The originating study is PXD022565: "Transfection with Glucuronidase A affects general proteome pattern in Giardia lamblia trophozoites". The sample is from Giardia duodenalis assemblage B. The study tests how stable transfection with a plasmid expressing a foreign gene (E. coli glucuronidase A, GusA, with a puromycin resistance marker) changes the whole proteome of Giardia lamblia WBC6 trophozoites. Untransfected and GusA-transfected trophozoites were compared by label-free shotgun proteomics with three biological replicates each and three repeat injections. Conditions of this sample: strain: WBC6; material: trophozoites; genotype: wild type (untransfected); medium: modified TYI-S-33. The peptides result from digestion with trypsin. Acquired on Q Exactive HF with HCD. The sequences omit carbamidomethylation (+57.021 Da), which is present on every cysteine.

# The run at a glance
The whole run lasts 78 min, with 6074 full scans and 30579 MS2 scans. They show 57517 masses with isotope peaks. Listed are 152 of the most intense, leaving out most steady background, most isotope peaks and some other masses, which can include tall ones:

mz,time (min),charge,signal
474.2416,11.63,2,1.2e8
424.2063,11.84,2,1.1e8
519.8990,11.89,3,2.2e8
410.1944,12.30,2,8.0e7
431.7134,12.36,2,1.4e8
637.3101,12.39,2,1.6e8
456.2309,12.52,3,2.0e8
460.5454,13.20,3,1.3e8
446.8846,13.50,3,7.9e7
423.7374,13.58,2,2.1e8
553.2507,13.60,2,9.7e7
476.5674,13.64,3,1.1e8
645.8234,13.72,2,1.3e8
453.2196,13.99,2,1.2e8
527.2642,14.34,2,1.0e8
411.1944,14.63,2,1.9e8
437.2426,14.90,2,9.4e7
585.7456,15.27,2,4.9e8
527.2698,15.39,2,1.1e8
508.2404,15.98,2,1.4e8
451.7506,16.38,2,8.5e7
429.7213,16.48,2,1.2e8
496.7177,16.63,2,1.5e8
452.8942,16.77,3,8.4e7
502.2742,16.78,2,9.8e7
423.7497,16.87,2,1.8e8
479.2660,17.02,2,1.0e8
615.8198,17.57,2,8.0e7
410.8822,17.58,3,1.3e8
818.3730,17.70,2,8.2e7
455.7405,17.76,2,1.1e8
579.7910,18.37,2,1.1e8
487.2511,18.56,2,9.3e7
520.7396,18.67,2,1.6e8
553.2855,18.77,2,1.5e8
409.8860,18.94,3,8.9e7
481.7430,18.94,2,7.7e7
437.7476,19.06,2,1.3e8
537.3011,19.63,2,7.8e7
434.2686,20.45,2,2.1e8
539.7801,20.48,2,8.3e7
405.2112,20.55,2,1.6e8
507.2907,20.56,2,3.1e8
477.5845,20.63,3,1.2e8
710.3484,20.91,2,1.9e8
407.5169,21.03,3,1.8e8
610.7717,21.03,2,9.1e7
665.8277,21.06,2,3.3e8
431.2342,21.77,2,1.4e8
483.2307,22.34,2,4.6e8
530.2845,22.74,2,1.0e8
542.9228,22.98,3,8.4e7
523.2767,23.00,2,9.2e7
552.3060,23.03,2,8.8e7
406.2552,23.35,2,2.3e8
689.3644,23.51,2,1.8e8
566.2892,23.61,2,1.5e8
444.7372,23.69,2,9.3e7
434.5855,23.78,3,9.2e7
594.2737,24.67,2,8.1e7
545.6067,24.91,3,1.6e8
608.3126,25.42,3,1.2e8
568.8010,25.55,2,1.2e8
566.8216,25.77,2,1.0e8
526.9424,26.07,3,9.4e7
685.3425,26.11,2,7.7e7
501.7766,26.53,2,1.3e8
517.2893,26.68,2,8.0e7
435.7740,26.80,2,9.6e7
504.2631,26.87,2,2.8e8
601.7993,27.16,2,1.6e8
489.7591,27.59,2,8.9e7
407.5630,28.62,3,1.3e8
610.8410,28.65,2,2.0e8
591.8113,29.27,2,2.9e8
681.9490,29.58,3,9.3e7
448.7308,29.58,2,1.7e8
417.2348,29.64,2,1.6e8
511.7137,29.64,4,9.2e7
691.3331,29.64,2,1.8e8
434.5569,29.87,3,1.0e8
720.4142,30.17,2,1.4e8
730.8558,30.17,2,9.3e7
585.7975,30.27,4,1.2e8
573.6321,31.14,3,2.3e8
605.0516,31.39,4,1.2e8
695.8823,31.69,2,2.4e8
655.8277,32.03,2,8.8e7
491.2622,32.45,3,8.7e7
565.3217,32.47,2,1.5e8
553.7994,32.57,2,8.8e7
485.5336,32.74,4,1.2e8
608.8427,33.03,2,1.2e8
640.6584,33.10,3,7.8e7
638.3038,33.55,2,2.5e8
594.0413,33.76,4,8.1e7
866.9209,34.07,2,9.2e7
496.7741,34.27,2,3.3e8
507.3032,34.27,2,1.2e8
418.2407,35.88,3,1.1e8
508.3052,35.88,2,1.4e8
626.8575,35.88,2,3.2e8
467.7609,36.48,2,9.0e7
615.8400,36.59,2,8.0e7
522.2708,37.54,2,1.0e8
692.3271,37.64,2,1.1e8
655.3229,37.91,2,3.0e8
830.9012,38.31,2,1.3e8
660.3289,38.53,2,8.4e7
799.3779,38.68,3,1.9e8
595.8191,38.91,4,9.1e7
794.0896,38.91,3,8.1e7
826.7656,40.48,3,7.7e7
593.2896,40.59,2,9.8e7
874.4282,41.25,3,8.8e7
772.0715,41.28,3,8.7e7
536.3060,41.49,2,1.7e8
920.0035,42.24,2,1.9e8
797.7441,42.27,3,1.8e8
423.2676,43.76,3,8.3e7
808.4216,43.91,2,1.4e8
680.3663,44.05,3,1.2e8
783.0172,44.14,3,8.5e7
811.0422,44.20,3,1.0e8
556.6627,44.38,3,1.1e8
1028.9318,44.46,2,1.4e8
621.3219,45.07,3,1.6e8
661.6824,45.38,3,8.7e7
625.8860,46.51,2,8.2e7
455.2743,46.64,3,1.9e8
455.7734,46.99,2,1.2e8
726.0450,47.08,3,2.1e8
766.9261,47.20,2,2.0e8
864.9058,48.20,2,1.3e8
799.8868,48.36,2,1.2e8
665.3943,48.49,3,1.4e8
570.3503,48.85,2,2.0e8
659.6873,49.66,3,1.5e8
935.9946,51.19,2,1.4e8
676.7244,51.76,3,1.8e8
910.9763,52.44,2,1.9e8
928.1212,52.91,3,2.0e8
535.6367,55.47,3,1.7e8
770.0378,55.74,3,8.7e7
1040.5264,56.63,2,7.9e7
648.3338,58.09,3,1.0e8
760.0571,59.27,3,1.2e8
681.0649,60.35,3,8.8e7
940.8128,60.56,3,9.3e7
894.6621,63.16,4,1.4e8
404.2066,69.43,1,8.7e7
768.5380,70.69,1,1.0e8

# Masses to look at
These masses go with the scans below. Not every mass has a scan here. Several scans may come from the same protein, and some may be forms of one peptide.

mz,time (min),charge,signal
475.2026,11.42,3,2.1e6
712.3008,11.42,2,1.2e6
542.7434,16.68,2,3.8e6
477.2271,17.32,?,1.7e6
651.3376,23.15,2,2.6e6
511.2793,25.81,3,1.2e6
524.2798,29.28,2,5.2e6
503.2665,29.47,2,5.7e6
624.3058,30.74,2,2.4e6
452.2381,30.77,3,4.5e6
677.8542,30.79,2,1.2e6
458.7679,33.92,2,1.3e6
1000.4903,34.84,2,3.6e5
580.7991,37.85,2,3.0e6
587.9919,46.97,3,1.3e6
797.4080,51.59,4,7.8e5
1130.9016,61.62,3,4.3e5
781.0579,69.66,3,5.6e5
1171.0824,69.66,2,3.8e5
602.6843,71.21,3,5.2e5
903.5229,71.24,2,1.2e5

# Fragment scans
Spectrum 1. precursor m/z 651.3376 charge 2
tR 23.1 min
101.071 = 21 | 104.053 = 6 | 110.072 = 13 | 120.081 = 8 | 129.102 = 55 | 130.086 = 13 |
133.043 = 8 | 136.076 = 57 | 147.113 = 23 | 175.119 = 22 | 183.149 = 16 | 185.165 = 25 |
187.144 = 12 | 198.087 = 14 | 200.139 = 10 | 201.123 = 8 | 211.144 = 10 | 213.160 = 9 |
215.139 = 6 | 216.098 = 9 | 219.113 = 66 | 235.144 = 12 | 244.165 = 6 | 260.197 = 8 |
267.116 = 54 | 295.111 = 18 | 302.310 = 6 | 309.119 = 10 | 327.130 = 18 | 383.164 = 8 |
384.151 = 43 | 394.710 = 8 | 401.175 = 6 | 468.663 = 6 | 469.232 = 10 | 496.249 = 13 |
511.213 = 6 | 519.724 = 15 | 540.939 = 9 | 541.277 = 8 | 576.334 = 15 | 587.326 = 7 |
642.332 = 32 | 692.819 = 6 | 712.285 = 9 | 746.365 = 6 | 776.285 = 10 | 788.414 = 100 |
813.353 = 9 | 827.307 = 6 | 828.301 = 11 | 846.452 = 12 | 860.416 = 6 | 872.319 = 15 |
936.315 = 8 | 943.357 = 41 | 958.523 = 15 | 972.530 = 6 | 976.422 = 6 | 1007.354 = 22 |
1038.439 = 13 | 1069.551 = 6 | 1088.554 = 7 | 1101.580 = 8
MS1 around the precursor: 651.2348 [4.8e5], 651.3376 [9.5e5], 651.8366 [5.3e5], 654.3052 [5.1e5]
Marked peaks: 147.113: y1 | 260.197: y2 | 576.334: y5 | 788.414: y7 | 394.710: y7^2+ | 958.523: y9 | 216.098: b2 | 401.175: b4 | 129.102: y1-H2O | 130.086: y1-NH3 | 1069.551: y10-NH3 | 198.087: b2-H2O | 327.130: b3-NH3 | 383.164: b4-H2O | 384.151: b4-NH3 | 496.249: b5-H2O | 101.071: a1 | 642.332: p-H2O^2+
Best match: QSQGIPDTQSLK
P(correct): 99%

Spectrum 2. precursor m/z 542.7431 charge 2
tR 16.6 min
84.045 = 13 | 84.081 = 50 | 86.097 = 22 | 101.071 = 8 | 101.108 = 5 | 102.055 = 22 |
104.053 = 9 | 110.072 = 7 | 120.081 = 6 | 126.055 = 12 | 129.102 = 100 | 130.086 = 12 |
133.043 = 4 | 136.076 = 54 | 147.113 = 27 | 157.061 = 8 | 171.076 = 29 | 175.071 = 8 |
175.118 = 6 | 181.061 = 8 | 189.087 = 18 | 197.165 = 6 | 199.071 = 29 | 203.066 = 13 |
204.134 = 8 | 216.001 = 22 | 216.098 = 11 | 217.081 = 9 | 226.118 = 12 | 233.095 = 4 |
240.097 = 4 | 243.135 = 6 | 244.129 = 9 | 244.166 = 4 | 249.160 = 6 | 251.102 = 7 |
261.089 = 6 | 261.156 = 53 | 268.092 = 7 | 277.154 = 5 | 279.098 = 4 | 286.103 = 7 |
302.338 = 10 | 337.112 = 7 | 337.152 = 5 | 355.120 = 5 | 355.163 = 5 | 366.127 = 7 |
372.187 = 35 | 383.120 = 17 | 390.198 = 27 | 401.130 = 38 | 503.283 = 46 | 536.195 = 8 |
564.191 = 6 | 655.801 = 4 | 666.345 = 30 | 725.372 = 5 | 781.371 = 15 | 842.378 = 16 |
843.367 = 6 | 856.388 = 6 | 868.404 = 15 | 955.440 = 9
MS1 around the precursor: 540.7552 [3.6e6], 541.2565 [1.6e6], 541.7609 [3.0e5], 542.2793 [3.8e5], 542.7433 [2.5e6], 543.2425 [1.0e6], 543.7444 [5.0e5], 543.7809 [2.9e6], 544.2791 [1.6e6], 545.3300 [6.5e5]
Marked peaks: 147.113: y1 | 261.156: y2 | 390.198: y3 | 503.283: y4 | 666.345: y5 | 781.371: y6 | 868.404: y7 | 955.440: y8 | 217.081: b2 | 129.102: y1-H2O | 130.086: y1-NH3 | 244.129: y2-NH3 | 372.187: y3-H2O | 199.071: b2-H2O | 286.103: b3-H2O | 401.130: b4-H2O | 564.191: b5-H2O | 102.055: a1 | 189.087: a2 | 157.061: internal-SS-H2O | 175.071: internal-SS | 203.066: internal-SD | 243.135: internal-LE | 249.160: internal-YL-CO | 251.102: internal-DY-CO | 277.154: internal-YL | 279.098: internal-DY | 366.127: internal-SDY | 84.045: E-H2O immonium | 84.081: K-NH3 immonium | 86.097: L/I immonium | 101.108: K immonium | 136.076: Y immonium
Best match: ESSDYLENK
P(correct): 99%

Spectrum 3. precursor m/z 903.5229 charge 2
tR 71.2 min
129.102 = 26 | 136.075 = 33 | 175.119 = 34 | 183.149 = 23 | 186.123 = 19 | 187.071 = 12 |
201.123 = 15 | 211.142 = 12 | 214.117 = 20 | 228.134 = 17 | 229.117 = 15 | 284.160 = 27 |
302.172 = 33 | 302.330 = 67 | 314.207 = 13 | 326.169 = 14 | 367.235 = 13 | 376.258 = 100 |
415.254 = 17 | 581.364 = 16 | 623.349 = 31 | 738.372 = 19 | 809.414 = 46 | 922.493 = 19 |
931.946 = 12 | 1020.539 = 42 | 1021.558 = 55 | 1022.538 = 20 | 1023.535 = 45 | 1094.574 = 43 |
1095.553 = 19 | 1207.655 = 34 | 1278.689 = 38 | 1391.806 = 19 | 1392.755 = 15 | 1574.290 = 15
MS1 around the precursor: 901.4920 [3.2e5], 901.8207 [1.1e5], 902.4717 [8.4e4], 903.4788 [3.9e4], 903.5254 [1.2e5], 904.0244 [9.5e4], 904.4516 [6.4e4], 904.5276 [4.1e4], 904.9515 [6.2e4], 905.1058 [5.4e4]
Marked peaks: 175.119: y1 | 623.349: y5 | 738.372: y6 | 809.414: y7 | 922.493: y8 | 1023.535: y9 | 1094.574: y10 | 1207.655: y11 | 1278.689: y12 | 1391.806: y13 | 302.172: b3 | 415.254: b4 | 284.160: b3-H2O | 581.364: b6-H2O | 187.071: internal-AD | 201.123: internal-SL | 314.207: internal-SLI | 136.075: Y immonium
Best match: TSLILALATLADAYLTR
P(correct): 99%

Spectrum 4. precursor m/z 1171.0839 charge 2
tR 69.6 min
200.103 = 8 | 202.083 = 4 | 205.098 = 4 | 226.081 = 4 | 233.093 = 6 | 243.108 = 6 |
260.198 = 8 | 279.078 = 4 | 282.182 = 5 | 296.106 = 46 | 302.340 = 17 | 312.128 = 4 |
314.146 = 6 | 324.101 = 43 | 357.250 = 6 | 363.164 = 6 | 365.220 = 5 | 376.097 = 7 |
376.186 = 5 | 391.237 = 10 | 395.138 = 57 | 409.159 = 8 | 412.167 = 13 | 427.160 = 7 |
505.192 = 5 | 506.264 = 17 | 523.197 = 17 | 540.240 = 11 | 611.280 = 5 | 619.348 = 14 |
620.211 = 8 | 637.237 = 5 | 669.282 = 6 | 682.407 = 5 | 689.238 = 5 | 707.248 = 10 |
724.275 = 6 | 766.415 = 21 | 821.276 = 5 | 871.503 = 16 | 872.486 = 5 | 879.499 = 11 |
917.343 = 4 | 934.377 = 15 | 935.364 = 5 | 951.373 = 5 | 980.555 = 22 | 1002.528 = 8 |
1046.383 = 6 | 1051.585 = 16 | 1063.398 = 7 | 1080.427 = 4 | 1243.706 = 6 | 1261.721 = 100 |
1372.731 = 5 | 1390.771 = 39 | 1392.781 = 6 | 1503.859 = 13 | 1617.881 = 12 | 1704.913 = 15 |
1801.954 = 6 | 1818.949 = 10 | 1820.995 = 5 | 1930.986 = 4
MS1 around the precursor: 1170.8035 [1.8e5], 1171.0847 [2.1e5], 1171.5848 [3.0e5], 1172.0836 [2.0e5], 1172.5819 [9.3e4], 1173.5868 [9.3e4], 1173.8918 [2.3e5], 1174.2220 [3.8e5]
Marked peaks: 260.198: y2 | 391.237: y3 | 506.264: y4 | 619.348: y5 | 766.415: y6 | 879.499: y7 | 980.555: y8 | 1051.585: y9 | 1261.721: y11 | 1390.771: y12 | 1503.859: y13 | 1617.881: y14 | 1704.913: y15 | 1818.949: y16 | 324.101: b2 | 395.138: b3 | 523.197: b4 | 637.237: b5 | 724.275: b6 | 1080.427: b9 | 1243.706: y11-H2O | 1372.731: y12-H2O | 1801.954: y16-NH3 | 505.192: b4-H2O | 620.211: b5-NH3 | 707.248: b6-NH3 | 821.276: b7-NH3 | 934.377: b8-NH3 | 1063.398: b9-NH3 | 296.106: a2 | 200.103: internal-AQ | 202.083: internal-NS | 243.108: internal-QN | 282.182: internal-PLA | 314.146: internal-AQN | 363.164: internal-YAQ | 376.186: internal-FLD
Best match: CYAQNSNLEPLATLFLDMIK
P(correct): 99%

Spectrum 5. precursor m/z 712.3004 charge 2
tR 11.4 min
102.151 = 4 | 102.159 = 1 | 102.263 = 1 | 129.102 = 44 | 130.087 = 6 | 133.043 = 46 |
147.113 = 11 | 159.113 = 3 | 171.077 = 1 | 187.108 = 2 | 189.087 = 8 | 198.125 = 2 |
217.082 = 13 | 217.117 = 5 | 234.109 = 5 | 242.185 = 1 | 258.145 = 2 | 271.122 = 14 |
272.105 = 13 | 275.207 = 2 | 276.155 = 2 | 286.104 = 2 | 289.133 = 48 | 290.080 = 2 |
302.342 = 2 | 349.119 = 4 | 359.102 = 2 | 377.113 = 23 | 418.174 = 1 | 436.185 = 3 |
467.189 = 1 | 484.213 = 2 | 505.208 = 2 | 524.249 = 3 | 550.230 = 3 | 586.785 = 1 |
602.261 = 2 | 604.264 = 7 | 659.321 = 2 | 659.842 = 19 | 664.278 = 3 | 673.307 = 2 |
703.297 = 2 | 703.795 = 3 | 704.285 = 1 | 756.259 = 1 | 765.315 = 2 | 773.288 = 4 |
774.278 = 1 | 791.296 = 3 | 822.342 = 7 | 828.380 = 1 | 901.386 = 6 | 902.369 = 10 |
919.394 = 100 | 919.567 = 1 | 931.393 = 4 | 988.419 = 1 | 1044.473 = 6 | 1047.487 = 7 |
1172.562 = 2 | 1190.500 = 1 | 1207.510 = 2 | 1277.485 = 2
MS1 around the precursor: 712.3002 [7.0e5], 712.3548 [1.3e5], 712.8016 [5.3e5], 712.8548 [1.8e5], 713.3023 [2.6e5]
Marked peaks: 147.113: y1 | 276.155: y2 | 436.185: y3 | 550.230: y4 | 664.278: y5 | 765.315: y6 | 822.342: y7 | 919.394: y8 | 1047.487: y9 | 524.249: y9^2+ | 1207.510: y10 | 604.264: y10^2+ | 217.082: b2 | 377.113: b3 | 505.208: b4 | 602.261: b5 | 988.419: b9 | 1277.485: b11 | 129.102: y1-H2O | 130.087: y1-NH3 | 258.145: y2-H2O | 418.174: y3-H2O | 901.386: y8-H2O | 902.369: y8-NH3 | 1190.500: y10-NH3 | 359.102: b3-H2O | 189.087: a2 | 349.119: a3 | 703.297: p-H2O^2+ | 289.133: internal-CK | 290.080: internal-EC | 484.213: internal-PGTNN | 133.043: C(cam) immonium | 703.795: p-H2O^2+ isotope
Best match: SECKPGTNNCEK
P(correct): 99%

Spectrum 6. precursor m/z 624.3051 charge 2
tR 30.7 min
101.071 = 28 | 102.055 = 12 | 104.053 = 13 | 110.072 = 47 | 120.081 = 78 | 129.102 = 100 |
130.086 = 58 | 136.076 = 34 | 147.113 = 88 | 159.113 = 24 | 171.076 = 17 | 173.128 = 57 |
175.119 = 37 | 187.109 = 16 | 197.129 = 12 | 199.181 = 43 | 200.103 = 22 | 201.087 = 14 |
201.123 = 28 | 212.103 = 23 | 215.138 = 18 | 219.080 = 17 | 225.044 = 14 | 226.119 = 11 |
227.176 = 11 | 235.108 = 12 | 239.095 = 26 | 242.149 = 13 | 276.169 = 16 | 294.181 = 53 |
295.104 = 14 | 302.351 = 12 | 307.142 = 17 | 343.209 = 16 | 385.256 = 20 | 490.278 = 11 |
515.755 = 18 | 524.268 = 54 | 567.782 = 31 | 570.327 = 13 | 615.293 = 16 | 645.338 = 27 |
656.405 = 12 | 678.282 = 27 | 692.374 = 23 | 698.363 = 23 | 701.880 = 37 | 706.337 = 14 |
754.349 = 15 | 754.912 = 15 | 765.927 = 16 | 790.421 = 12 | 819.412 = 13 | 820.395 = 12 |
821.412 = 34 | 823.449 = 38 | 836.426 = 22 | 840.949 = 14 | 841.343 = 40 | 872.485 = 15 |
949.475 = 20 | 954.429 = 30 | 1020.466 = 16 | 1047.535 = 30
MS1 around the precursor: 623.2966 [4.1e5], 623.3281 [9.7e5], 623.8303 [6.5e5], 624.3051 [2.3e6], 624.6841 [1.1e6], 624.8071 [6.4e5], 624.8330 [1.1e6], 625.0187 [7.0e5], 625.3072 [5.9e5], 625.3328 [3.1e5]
Marked peaks: 147.113: y1 | 294.181: y2 | 570.327: y4 | 836.426: y6 | 1047.535: y8 | 524.268: y8^2+ | 567.782: y9^2+ | 201.087: b2 | 678.282: b6 | 841.343: b7 | 954.429: b8 | 129.102: y1-H2O | 130.086: y1-NH3 | 276.169: y2-H2O | 819.412: y6-NH3 | 515.755: y8-NH3^2+ | 615.293: p-H2O^2+ | 754.349: internal-PNHEYL | 102.055: E immonium | 110.072: H immonium | 120.081: F immonium | 136.076: Y immonium
Best match: (+42.01)-ASPNHEYLFK
P(correct): 99%
Likely co-fragmented peptide: VSLQETTFPAR, charge 2, m/z 624.83; its peaks: 175.119: y1 | 187.109: b2 | 343.209: y3 | 490.278: y4 | 692.374: y6 | 821.412: y7 | 949.475: y8

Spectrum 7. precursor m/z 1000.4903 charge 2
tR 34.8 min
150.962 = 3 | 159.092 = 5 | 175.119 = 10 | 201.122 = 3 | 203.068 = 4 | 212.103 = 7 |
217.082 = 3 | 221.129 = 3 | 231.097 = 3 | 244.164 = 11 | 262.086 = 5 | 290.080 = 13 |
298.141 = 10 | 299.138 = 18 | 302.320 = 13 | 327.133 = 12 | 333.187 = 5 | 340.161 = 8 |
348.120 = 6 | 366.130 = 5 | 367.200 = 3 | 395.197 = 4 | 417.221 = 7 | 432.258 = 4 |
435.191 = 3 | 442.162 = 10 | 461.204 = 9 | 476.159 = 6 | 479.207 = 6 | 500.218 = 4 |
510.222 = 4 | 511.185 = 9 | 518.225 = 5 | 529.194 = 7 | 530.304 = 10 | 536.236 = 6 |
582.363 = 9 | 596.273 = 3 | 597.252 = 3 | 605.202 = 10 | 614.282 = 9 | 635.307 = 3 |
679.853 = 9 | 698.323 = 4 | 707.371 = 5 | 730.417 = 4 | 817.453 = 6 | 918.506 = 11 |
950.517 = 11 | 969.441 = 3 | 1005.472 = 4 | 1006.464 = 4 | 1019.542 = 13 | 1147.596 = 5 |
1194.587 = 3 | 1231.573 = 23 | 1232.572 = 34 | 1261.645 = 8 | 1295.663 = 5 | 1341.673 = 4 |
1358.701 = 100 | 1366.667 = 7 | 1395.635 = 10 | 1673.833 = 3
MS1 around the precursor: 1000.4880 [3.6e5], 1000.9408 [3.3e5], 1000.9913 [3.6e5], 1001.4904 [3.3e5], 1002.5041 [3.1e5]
Marked peaks: 175.119: y1 | 417.221: y3 | 530.304: y4 | 730.417: y6 | 817.453: y7 | 918.506: y8 | 1019.542: y9 | 1147.596: y10 | 1261.645: y11 | 1358.701: y12 | 679.853: y12^2+ | 1673.833: y15 | 327.133: b2 | 442.162: b3 | 529.194: b4 | 1341.673: y12-NH3 | 511.185: b4-H2O | 299.138: a2 | 201.122: internal-SL | 203.068: internal-DS | 212.103: internal-PN | 340.161: internal-PNQ | 348.120: internal-YDS-H2O | 366.130: internal-YDS
Best match: YYDSLPNQTTSTVLNQR
P(correct): 99%

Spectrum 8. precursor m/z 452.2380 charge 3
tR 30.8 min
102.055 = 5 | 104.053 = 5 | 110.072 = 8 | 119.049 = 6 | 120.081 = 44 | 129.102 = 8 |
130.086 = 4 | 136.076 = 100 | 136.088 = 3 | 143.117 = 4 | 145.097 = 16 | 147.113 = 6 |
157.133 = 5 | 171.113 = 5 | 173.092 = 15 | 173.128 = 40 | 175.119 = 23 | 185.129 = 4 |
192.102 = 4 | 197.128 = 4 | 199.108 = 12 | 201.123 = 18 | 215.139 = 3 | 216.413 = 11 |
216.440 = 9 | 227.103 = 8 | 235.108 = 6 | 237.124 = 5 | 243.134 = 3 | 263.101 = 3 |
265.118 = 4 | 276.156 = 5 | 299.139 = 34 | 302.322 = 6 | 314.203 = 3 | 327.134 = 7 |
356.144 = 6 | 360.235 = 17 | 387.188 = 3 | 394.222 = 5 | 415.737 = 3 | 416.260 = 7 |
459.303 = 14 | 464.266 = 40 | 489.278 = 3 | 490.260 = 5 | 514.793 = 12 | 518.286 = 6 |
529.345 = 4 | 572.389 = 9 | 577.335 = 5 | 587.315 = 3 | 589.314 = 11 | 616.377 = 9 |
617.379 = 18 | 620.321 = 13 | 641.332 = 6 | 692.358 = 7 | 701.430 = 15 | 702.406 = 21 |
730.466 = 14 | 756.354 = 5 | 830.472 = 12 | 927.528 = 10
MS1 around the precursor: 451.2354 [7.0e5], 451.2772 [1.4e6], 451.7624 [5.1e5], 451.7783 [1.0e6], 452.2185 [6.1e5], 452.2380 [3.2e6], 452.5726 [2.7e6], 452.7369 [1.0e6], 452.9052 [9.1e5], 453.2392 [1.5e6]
Marked peaks: 175.119: y1 | 360.235: y3 | 459.303: y4 | 572.389: y5 | 701.430: y6 | 830.472: y7 | 415.737: y7^2+ | 927.528: y8 | 464.266: y8^2+ | 514.793: y9^2+ | 327.134: b2 | 587.315: y10-H2O^2+ | 299.139: a2 | 171.113: internal-TP-CO | 199.108: internal-TP | 215.139: internal-EL-CO | 227.103: internal-PE | 237.124: internal-YT-CO | 243.134: internal-EL | 265.118: internal-YT | 356.144: internal-PEE | 102.055: E immonium | 136.076: Y immonium
Best match: YYTPEELVGKR
P(correct): 99%

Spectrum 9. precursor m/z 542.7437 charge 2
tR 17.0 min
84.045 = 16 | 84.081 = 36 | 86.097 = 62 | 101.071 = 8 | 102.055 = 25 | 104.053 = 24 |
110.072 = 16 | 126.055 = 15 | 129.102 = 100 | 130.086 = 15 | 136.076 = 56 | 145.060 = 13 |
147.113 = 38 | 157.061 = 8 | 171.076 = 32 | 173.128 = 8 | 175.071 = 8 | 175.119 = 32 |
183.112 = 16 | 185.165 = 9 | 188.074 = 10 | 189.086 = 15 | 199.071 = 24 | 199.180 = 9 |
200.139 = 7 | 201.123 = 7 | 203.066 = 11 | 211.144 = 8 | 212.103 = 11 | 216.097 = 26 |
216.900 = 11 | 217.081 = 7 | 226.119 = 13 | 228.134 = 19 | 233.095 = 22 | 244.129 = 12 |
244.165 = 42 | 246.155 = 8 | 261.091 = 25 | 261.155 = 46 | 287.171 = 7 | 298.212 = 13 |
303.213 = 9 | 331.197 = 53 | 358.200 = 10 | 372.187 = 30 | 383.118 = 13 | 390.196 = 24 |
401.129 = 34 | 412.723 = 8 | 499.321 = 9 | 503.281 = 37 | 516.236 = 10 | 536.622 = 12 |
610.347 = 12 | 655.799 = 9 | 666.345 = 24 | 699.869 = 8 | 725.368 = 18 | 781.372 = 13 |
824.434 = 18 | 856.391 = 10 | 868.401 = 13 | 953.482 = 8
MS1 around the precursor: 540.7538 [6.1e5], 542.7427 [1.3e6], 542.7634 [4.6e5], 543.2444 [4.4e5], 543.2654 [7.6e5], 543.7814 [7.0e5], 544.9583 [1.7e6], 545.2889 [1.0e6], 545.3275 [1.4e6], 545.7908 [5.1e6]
Same precursor as scan 2 and at about the same time. The peaks in common include that scan's b2, y1, y2, y3, y4, y5, y6 and y7.
Marked peaks: 147.113: y1 | 261.155: y2 | 390.196: y3 | 503.281: y4 | 666.345: y5 | 781.372: y6 | 868.401: y7 | 217.081: b2 | 129.102: y1-H2O | 130.086: y1-NH3 | 244.129: y2-NH3 | 372.187: y3-H2O | 199.071: b2-H2O | 401.129: b4-H2O | 102.055: a1 | 189.086: a2 | 84.045: E-H2O immonium | 84.081: K-NH3 immonium | 86.097: L/I immonium | 136.076: Y immonium
Best match: ESSDYLENK
P(correct): 99%

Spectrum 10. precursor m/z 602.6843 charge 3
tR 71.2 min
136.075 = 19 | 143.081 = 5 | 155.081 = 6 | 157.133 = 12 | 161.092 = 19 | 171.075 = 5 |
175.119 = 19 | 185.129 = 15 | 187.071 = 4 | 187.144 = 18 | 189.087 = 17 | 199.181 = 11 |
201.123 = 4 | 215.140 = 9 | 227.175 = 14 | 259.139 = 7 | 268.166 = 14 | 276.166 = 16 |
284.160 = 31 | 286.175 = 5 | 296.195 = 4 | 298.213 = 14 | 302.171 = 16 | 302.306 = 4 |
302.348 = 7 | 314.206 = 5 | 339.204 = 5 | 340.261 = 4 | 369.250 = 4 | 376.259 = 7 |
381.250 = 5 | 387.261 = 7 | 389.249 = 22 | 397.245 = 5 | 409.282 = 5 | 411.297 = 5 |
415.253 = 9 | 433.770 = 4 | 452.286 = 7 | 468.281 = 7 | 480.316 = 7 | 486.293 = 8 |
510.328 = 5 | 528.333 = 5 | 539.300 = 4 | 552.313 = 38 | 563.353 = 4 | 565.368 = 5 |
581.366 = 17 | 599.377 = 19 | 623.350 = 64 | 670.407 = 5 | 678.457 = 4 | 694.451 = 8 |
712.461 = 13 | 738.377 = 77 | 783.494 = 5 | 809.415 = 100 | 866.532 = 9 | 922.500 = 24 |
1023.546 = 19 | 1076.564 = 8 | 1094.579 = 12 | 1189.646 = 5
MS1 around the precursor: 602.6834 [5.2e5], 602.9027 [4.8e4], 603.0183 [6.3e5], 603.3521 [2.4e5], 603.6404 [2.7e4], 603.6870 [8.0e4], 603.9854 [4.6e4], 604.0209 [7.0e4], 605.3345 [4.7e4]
Same neutral mass as scan 3, in a different charge state and at about the same time. Recurring here: that scan's b4, y1, y5, y6, y7, y8, y9 and y10.
Marked peaks: 175.119: y1 | 276.166: y2 | 389.249: y3 | 552.313: y4 | 623.350: y5 | 738.377: y6 | 809.415: y7 | 922.500: y8 | 1023.546: y9 | 1094.579: y10 | 189.087: b2 | 302.171: b3 | 415.253: b4 | 528.333: b5 | 599.377: b6 | 712.461: b7 | 783.494: b8 | 259.139: y2-NH3 | 1076.564: y10-H2O | 1189.646: y11-H2O | 171.075: b2-H2O | 284.160: b3-H2O | 397.245: b4-H2O | 510.328: b5-H2O | 581.366: b6-H2O | 694.451: b7-H2O | 866.532: b9-H2O | 161.092: a2 | 387.261: a4 | 157.133: internal-LA-CO | 185.129: internal-LA | 187.071: internal-AD | 187.144: internal-TL-CO | 199.181: internal-LI-CO | 201.123: internal-SL | 215.140: internal-TL | 227.175: internal-LI | 268.166: internal-LAT-H2O | 286.175: internal-LAT | 296.195: internal-SLI-H2O | 298.213: internal-ILA | 314.206: internal-SLI | 340.261: internal-LIL | 369.250: internal-LALA | 411.297: internal-LILA | 136.075: Y immonium
Best match: TSLILALATLADAYLTR
P(correct): 99%

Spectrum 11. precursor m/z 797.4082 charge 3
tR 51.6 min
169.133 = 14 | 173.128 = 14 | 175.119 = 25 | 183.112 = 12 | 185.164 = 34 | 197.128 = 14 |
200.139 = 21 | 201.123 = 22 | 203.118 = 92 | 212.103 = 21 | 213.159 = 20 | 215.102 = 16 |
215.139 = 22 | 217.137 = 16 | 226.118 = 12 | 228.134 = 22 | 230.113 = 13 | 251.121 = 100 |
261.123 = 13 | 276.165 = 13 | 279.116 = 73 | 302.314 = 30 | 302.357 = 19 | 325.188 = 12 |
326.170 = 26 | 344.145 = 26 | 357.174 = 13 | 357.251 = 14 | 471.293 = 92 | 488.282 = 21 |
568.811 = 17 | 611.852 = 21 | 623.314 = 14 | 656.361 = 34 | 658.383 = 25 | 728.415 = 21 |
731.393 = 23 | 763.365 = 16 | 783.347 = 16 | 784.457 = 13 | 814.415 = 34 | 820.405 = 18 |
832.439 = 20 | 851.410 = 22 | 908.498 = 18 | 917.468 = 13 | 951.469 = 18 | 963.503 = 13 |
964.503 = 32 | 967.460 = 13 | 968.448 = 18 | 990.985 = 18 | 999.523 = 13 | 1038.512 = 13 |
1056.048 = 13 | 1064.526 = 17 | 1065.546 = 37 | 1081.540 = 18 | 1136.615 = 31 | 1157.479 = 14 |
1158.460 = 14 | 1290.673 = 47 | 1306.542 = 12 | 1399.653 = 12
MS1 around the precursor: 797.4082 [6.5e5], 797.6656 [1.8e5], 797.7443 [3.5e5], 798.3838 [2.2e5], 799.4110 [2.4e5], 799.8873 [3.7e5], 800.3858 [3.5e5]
Marked peaks: 471.293: y4 | 917.468: y8 | 1290.673: y11 | 279.116: b2 | 251.121: a2 | 325.188: internal-PNL
Best match: FMIQDVNLHPYIMVTDPNLK at M+2
P(correct): 40%
Could also be: FMIQDVN(+0.98)LHPYIMVTDPNLK at M+1, 15%

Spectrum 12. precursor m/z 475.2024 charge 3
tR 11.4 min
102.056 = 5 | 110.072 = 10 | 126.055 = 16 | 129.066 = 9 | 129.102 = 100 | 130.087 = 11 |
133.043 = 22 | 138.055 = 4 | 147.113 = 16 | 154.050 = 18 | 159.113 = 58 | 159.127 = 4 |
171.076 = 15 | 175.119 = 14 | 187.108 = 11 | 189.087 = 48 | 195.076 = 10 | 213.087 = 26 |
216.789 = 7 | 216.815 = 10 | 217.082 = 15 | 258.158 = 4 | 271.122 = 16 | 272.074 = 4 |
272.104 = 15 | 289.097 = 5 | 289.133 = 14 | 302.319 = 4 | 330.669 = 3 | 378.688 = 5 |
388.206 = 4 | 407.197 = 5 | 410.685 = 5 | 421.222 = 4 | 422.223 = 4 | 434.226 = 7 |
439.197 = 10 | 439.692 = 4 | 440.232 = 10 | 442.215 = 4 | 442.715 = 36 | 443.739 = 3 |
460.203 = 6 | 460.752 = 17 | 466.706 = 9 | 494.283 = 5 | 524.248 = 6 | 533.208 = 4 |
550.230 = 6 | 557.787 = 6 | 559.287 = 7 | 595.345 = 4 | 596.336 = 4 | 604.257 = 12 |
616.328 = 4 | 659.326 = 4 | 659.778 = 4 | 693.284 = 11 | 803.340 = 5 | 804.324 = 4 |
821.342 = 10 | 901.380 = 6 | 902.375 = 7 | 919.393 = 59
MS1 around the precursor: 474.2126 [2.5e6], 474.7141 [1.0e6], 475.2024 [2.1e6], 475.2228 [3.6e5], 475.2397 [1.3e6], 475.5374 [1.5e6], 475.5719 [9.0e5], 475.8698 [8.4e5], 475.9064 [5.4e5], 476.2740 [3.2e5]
Same neutral mass as scan 5, in a different charge state and at about the same time. Recurring here: scan 5's b2, y1, y4, y8, y9^2+ and y10^2+.
Marked peaks: 147.113: y1 | 550.230: y4 | 919.393: y8 | 460.203: y8^2+ | 524.248: y9^2+ | 604.257: y10^2+ | 217.082: b2 | 129.102: y1-H2O | 130.087: y1-NH3 | 533.208: y4-NH3 | 804.324: y7-H2O | 901.380: y8-H2O | 902.375: y8-NH3 | 659.778: y11-H2O^2+ | 189.087: a2 | 102.056: E immonium | 133.043: C(cam) immonium
Best match: SECKPGTNNCEK
P(correct): 90%

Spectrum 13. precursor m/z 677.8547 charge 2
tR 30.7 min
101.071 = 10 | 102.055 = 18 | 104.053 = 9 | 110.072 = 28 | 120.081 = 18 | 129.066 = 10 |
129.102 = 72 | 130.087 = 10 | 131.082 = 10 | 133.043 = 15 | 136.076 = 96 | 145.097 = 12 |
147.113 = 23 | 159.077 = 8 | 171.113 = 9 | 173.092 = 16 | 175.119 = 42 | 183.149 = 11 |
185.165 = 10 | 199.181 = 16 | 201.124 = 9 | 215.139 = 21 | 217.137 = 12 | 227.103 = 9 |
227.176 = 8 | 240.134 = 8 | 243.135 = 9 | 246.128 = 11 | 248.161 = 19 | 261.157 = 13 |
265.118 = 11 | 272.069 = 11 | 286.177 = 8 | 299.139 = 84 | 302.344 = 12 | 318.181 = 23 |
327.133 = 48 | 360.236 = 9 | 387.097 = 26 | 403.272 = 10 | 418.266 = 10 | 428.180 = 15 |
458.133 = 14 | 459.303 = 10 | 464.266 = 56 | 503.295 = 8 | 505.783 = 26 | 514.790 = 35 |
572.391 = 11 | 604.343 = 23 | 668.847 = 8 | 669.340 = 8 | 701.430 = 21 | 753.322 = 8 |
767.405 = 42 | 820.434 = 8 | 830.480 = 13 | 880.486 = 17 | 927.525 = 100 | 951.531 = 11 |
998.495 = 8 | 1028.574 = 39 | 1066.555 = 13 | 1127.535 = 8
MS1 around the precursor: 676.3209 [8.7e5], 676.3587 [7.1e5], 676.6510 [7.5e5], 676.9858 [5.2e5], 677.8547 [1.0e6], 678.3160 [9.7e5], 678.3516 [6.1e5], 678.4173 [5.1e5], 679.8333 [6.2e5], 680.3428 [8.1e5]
The same neutral mass as scan 8, in a different charge state and at about the same time. Shared peaks include that scan's y3, y4, y5, y6, y7, y8, y8^2+ and y9^2+.
Marked peaks: 175.119: y1 | 360.236: y3 | 459.303: y4 | 572.391: y5 | 701.430: y6 | 830.480: y7 | 927.525: y8 | 464.266: y8^2+ | 1028.574: y9 | 514.790: y9^2+ | 327.133: b2 | 428.180: b3 | 505.783: y9-H2O^2+ | 299.139: a2 | 668.847: p-H2O^2+ | 669.340: p-NH3^2+ | 215.139: internal-EL-CO | 227.103: internal-PE | 243.135: internal-EL | 265.118: internal-YT | 102.055: E immonium | 136.076: Y immonium
Best match: YYTPEELVGKR
P(correct): 99%
Likely co-fragmented peptide: ECDALYTSLQR, charge 2, m/z 678.32; its peaks: 503.295: y4 | 604.343: y5 | 767.405: y6 | 880.486: y7 | 951.531: y8 | 1066.555: y9

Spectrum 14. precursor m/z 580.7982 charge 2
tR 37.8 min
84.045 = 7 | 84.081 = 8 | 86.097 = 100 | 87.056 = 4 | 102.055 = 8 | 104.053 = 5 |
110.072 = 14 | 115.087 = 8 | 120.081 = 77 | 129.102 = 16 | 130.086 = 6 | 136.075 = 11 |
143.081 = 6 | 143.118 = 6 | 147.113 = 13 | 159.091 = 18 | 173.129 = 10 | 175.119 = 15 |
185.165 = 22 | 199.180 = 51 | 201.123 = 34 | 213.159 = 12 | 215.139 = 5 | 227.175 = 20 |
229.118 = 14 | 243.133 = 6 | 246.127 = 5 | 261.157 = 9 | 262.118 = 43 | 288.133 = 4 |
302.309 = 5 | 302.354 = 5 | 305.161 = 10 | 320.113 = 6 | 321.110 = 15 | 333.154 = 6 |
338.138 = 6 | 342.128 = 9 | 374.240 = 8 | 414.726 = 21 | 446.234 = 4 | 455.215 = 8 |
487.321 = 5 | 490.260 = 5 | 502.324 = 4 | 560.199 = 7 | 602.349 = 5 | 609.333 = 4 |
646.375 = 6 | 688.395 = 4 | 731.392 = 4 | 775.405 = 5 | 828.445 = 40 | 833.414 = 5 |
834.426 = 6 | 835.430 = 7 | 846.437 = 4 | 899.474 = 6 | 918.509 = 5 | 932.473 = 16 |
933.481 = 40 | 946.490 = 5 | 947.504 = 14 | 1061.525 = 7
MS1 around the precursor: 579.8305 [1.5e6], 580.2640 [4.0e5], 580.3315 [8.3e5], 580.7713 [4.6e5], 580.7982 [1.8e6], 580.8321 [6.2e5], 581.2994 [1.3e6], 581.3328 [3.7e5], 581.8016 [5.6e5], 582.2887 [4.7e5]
Marked peaks: 147.113: y1 | 261.157: y2 | 374.240: y3 | 487.321: y4 | 602.349: y5 | 731.392: y6 | 828.445: y7 | 414.726: y7^2+ | 899.474: y8 | 262.118: b3 | 333.154: b4 | 129.102: y1-H2O | 130.086: y1-NH3 | 87.056: a2 | 305.161: a4 | 199.180: internal-IL-CO | 201.123: internal-DI-CO | 227.175: internal-IL | 229.118: internal-DI | 342.128: internal-PED | 455.215: internal-PEDI | 84.045: E-H2O immonium | 84.081: K-NH3 immonium | 86.097: L/I immonium | 102.055: E immonium | 120.081: F immonium
Best match: GGFAPEDILNK
P(correct): 99%

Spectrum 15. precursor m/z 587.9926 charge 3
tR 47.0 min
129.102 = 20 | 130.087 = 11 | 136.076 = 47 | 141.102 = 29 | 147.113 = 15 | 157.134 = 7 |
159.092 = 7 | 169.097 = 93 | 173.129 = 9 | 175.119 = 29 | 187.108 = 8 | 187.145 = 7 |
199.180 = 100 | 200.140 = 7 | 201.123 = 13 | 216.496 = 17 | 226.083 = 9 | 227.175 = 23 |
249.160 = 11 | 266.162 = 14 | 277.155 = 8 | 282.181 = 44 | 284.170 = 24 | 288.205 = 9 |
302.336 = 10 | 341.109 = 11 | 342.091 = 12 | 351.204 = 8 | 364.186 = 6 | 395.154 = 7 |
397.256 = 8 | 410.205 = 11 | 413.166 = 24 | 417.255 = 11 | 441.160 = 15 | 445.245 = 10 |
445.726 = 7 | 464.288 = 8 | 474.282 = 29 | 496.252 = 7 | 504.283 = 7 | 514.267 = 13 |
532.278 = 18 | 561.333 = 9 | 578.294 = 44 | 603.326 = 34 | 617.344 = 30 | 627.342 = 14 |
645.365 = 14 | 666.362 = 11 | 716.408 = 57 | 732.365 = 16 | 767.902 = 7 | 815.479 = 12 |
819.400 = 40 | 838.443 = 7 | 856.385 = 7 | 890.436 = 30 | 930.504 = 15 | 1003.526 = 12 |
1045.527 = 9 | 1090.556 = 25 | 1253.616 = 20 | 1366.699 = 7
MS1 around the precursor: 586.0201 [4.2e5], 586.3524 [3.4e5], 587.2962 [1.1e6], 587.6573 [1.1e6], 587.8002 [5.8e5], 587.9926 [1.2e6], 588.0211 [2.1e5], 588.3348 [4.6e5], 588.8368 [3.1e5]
Marked peaks: 147.113: y1 | 284.170: y2 | 397.256: y3 | 617.344: y5 | 732.365: y6 | 819.400: y7 | 410.205: y7^2+ | 890.436: y8 | 445.726: y8^2+ | 1003.526: y9 | 1090.556: y10 | 1253.616: y11 | 1366.699: y12 | 767.902: y14^2+ | 227.175: b2 | 129.102: y1-H2O | 130.087: y1-NH3 | 266.162: y2-H2O | 199.180: a2 | 282.181: internal-IPA | 364.186: internal-IYS | 445.245: internal-PAIY | 532.278: internal-PAIYS | 645.365: internal-PAIYSL | 136.076: Y immonium
Best match: LIPAIYSLASDGYLHK at M+1
P(correct): 99%

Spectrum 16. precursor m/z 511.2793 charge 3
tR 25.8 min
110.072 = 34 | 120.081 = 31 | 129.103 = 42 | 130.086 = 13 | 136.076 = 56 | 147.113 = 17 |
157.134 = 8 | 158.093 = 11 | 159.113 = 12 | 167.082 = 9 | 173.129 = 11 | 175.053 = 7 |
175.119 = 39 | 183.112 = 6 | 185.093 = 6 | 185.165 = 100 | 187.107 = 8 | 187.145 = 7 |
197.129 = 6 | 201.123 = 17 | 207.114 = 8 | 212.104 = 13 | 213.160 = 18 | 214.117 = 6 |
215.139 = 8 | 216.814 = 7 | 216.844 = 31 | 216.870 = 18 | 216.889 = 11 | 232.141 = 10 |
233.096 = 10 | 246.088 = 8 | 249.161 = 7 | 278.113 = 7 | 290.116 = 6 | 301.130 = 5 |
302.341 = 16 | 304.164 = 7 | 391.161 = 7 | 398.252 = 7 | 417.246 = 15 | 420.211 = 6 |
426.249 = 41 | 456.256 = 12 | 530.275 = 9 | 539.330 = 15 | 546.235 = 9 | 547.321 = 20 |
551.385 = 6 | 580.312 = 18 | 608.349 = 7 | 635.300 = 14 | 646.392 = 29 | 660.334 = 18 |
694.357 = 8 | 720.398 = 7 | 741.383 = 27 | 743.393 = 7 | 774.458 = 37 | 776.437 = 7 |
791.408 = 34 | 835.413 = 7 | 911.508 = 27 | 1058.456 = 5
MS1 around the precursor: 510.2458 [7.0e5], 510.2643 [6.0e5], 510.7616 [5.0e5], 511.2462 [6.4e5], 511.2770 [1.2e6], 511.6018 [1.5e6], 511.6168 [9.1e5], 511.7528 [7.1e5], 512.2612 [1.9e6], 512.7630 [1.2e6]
Marked peaks: 175.119: y1 | 232.141: y2 | 547.321: y5 | 646.392: y6 | 911.508: y8 | 456.256: y8^2+ | 660.334: y12^2+ | 213.160: b2 | 158.093: y1-NH3 | 185.165: a2 | 110.072: H immonium | 136.076: Y immonium
Best match: LVSGTYHQVTTLGR
P(correct): 99%

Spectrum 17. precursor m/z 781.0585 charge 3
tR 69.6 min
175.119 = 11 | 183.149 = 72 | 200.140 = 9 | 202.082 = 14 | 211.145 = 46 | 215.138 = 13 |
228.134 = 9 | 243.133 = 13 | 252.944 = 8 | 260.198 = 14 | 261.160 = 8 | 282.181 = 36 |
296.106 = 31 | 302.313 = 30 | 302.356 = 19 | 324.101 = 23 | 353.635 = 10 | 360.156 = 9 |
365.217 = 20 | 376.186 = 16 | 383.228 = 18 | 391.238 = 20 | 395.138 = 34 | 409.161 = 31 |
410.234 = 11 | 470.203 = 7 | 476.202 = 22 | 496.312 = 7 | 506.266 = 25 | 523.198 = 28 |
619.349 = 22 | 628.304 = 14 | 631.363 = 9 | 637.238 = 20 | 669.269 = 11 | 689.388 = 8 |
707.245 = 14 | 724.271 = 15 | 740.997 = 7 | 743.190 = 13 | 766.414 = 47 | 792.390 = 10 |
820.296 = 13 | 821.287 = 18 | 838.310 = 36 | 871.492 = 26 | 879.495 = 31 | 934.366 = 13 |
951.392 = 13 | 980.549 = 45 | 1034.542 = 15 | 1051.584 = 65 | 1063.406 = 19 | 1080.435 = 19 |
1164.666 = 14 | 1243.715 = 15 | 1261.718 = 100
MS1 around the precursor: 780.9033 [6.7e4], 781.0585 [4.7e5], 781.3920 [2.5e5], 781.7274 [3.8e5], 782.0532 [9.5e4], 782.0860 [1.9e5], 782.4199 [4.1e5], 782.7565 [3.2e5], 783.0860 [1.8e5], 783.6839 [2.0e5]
Same neutral mass as scan 4, in a different charge state and at about the same time. The peaks in common include that scan's y3, y4, y5, y6, y7, y8, y9 and y11.
Marked peaks: 260.198: y2 | 391.238: y3 | 506.266: y4 | 619.349: y5 | 766.414: y6 | 879.495: y7 | 980.549: y8 | 1051.584: y9 | 1164.666: y10 | 1261.718: y11 | 631.363: y11^2+ | 324.101: b2 | 395.138: b3 | 523.198: b4 | 637.238: b5 | 724.271: b6 | 838.310: b7 | 951.392: b8 | 1080.435: b9 | 1034.542: y9-NH3 | 1243.715: y11-H2O | 707.245: b6-NH3 | 820.296: b7-H2O | 821.287: b7-NH3 | 934.366: b8-NH3 | 1063.406: b9-NH3 | 296.106: a2 | 183.149: internal-PL-CO | 200.140: internal-NL-CO | 202.082: internal-NS | 211.145: internal-PL | 215.138: internal-TL | 228.134: internal-NL | 243.133: internal-LE | 261.160: internal-LF | 282.181: internal-PLA | 360.156: internal-LDM | 376.186: internal-FLD | 383.228: internal-PLAT | 496.312: internal-PLATL
Best match: CYAQNSNLEPLATLFLDMIK
P(correct): 99%

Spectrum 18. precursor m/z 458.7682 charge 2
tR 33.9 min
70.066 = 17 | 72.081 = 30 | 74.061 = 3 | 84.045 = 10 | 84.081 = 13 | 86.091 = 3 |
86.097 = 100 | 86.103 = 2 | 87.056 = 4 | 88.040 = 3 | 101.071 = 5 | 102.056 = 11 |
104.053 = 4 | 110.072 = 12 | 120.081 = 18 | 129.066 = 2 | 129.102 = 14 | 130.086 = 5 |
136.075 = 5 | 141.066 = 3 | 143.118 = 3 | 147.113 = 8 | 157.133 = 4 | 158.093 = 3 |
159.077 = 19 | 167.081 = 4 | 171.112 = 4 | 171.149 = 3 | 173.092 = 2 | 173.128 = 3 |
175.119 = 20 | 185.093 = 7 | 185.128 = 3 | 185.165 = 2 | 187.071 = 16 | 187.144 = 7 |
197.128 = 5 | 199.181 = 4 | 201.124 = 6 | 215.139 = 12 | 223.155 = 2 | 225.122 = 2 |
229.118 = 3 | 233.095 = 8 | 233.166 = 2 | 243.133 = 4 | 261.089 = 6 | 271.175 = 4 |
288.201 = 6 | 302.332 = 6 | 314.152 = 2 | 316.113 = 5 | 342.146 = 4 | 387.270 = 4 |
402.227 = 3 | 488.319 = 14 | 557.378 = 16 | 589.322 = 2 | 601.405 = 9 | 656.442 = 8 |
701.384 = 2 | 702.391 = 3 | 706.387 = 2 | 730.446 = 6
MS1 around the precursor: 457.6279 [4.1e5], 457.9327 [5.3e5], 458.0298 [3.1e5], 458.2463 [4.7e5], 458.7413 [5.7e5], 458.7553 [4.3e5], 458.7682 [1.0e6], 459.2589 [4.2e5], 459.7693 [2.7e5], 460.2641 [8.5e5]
Marked peaks: 175.119: y1 | 288.201: y2 | 387.270: y3 | 557.378: y5 | 656.442: y6 | 261.089: b2 | 158.093: y1-NH3 | 271.175: y2-NH3 | 342.146: b3-H2O | 102.056: a1 | 233.095: a2 | 143.118: internal-VA-CO | 171.112: internal-VA | 72.081: V immonium | 84.045: E-H2O immonium | 86.097: L/I immonium | 104.053: M immonium
Best match: EMVVAVLR
P(correct): 70%

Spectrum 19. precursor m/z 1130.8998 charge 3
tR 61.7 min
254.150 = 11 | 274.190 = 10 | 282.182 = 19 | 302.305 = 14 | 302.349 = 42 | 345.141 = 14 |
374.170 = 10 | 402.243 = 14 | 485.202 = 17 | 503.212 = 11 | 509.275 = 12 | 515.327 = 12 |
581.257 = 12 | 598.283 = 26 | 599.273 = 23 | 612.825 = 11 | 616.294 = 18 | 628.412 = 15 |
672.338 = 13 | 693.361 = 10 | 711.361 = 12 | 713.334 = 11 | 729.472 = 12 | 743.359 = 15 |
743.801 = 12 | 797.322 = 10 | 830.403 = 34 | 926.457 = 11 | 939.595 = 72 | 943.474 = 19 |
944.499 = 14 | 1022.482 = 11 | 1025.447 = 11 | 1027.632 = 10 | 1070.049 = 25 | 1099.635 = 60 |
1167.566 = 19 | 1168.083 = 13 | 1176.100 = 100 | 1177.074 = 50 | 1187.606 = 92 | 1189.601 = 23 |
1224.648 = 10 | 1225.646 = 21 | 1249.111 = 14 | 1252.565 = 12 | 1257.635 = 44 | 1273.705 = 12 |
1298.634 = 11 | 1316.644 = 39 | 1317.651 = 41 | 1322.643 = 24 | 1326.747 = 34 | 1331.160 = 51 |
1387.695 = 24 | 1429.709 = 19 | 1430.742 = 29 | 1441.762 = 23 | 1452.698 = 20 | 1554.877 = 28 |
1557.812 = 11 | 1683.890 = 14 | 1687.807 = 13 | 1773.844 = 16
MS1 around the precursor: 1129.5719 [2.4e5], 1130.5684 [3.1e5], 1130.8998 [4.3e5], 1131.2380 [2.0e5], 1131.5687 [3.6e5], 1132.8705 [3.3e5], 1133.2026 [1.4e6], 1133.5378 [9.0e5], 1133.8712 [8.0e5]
Marked peaks: 274.190: y2 | 402.243: y3 | 515.327: y4 | 628.412: y5 | 729.472: y6 | 939.595: y8 | 1099.635: y9 | 1326.747: y11 | 1441.762: y12 | 1554.877: y13 | 1683.890: y14 | 1070.049: y18^2+ | 1176.100: y20^2+ | 1257.635: y21^2+ | 1331.160: y22^2+ | 1387.695: y23^2+ | 616.294: b6 | 1167.566: y20-NH3^2+ | 1249.111: y21-NH3^2+ | 1322.643: y22-NH3^2+ | 254.150: b3-H2O | 598.283: b6-H2O | 599.273: b6-NH3 | 711.361: b7-H2O | 1022.482: b9-NH3 | 345.141: internal-NTE
Best match: LSANTEIFYPDFGNHELDNICPLTLIQVR at M+1
P(correct): 99%

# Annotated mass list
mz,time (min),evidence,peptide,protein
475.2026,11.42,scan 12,SECKPGTNNCEK,-
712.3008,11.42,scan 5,SECKPGTNNCEK,-
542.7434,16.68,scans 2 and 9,ESSDYLENK,-
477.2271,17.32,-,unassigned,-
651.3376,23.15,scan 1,QSQGIPDTQSLK,-
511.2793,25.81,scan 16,LVSGTYHQVTTLGR,-
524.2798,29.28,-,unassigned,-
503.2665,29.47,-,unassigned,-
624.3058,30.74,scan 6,(+42.01)-ASPNHEYLFK,Rab1a/ Small GTPase (A0A132NYZ5)
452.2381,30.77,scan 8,YYTPEELVGKR,-
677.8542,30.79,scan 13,YYTPEELVGKR,-
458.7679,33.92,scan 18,EMVVAVLR (uncertain),-
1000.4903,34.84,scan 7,YYDSLPNQTTSTVLNQR,-
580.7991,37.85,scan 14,GGFAPEDILNK,-
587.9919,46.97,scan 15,LIPAIYSLASDGYLHK at M+1,-
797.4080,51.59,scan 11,FMIQDVNLHPYIMVTDPNLK at M+2 (only a guess),-
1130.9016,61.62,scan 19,LSANTEIFYPDFGNHELDNICPLTLIQVR at M+1,-
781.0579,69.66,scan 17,CYAQNSNLEPLATLFLDMIK,-
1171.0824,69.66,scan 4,CYAQNSNLEPLATLFLDMIK,-
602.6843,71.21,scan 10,TSLILALATLADAYLTR,-
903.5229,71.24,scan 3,TSLILALATLADAYLTR,-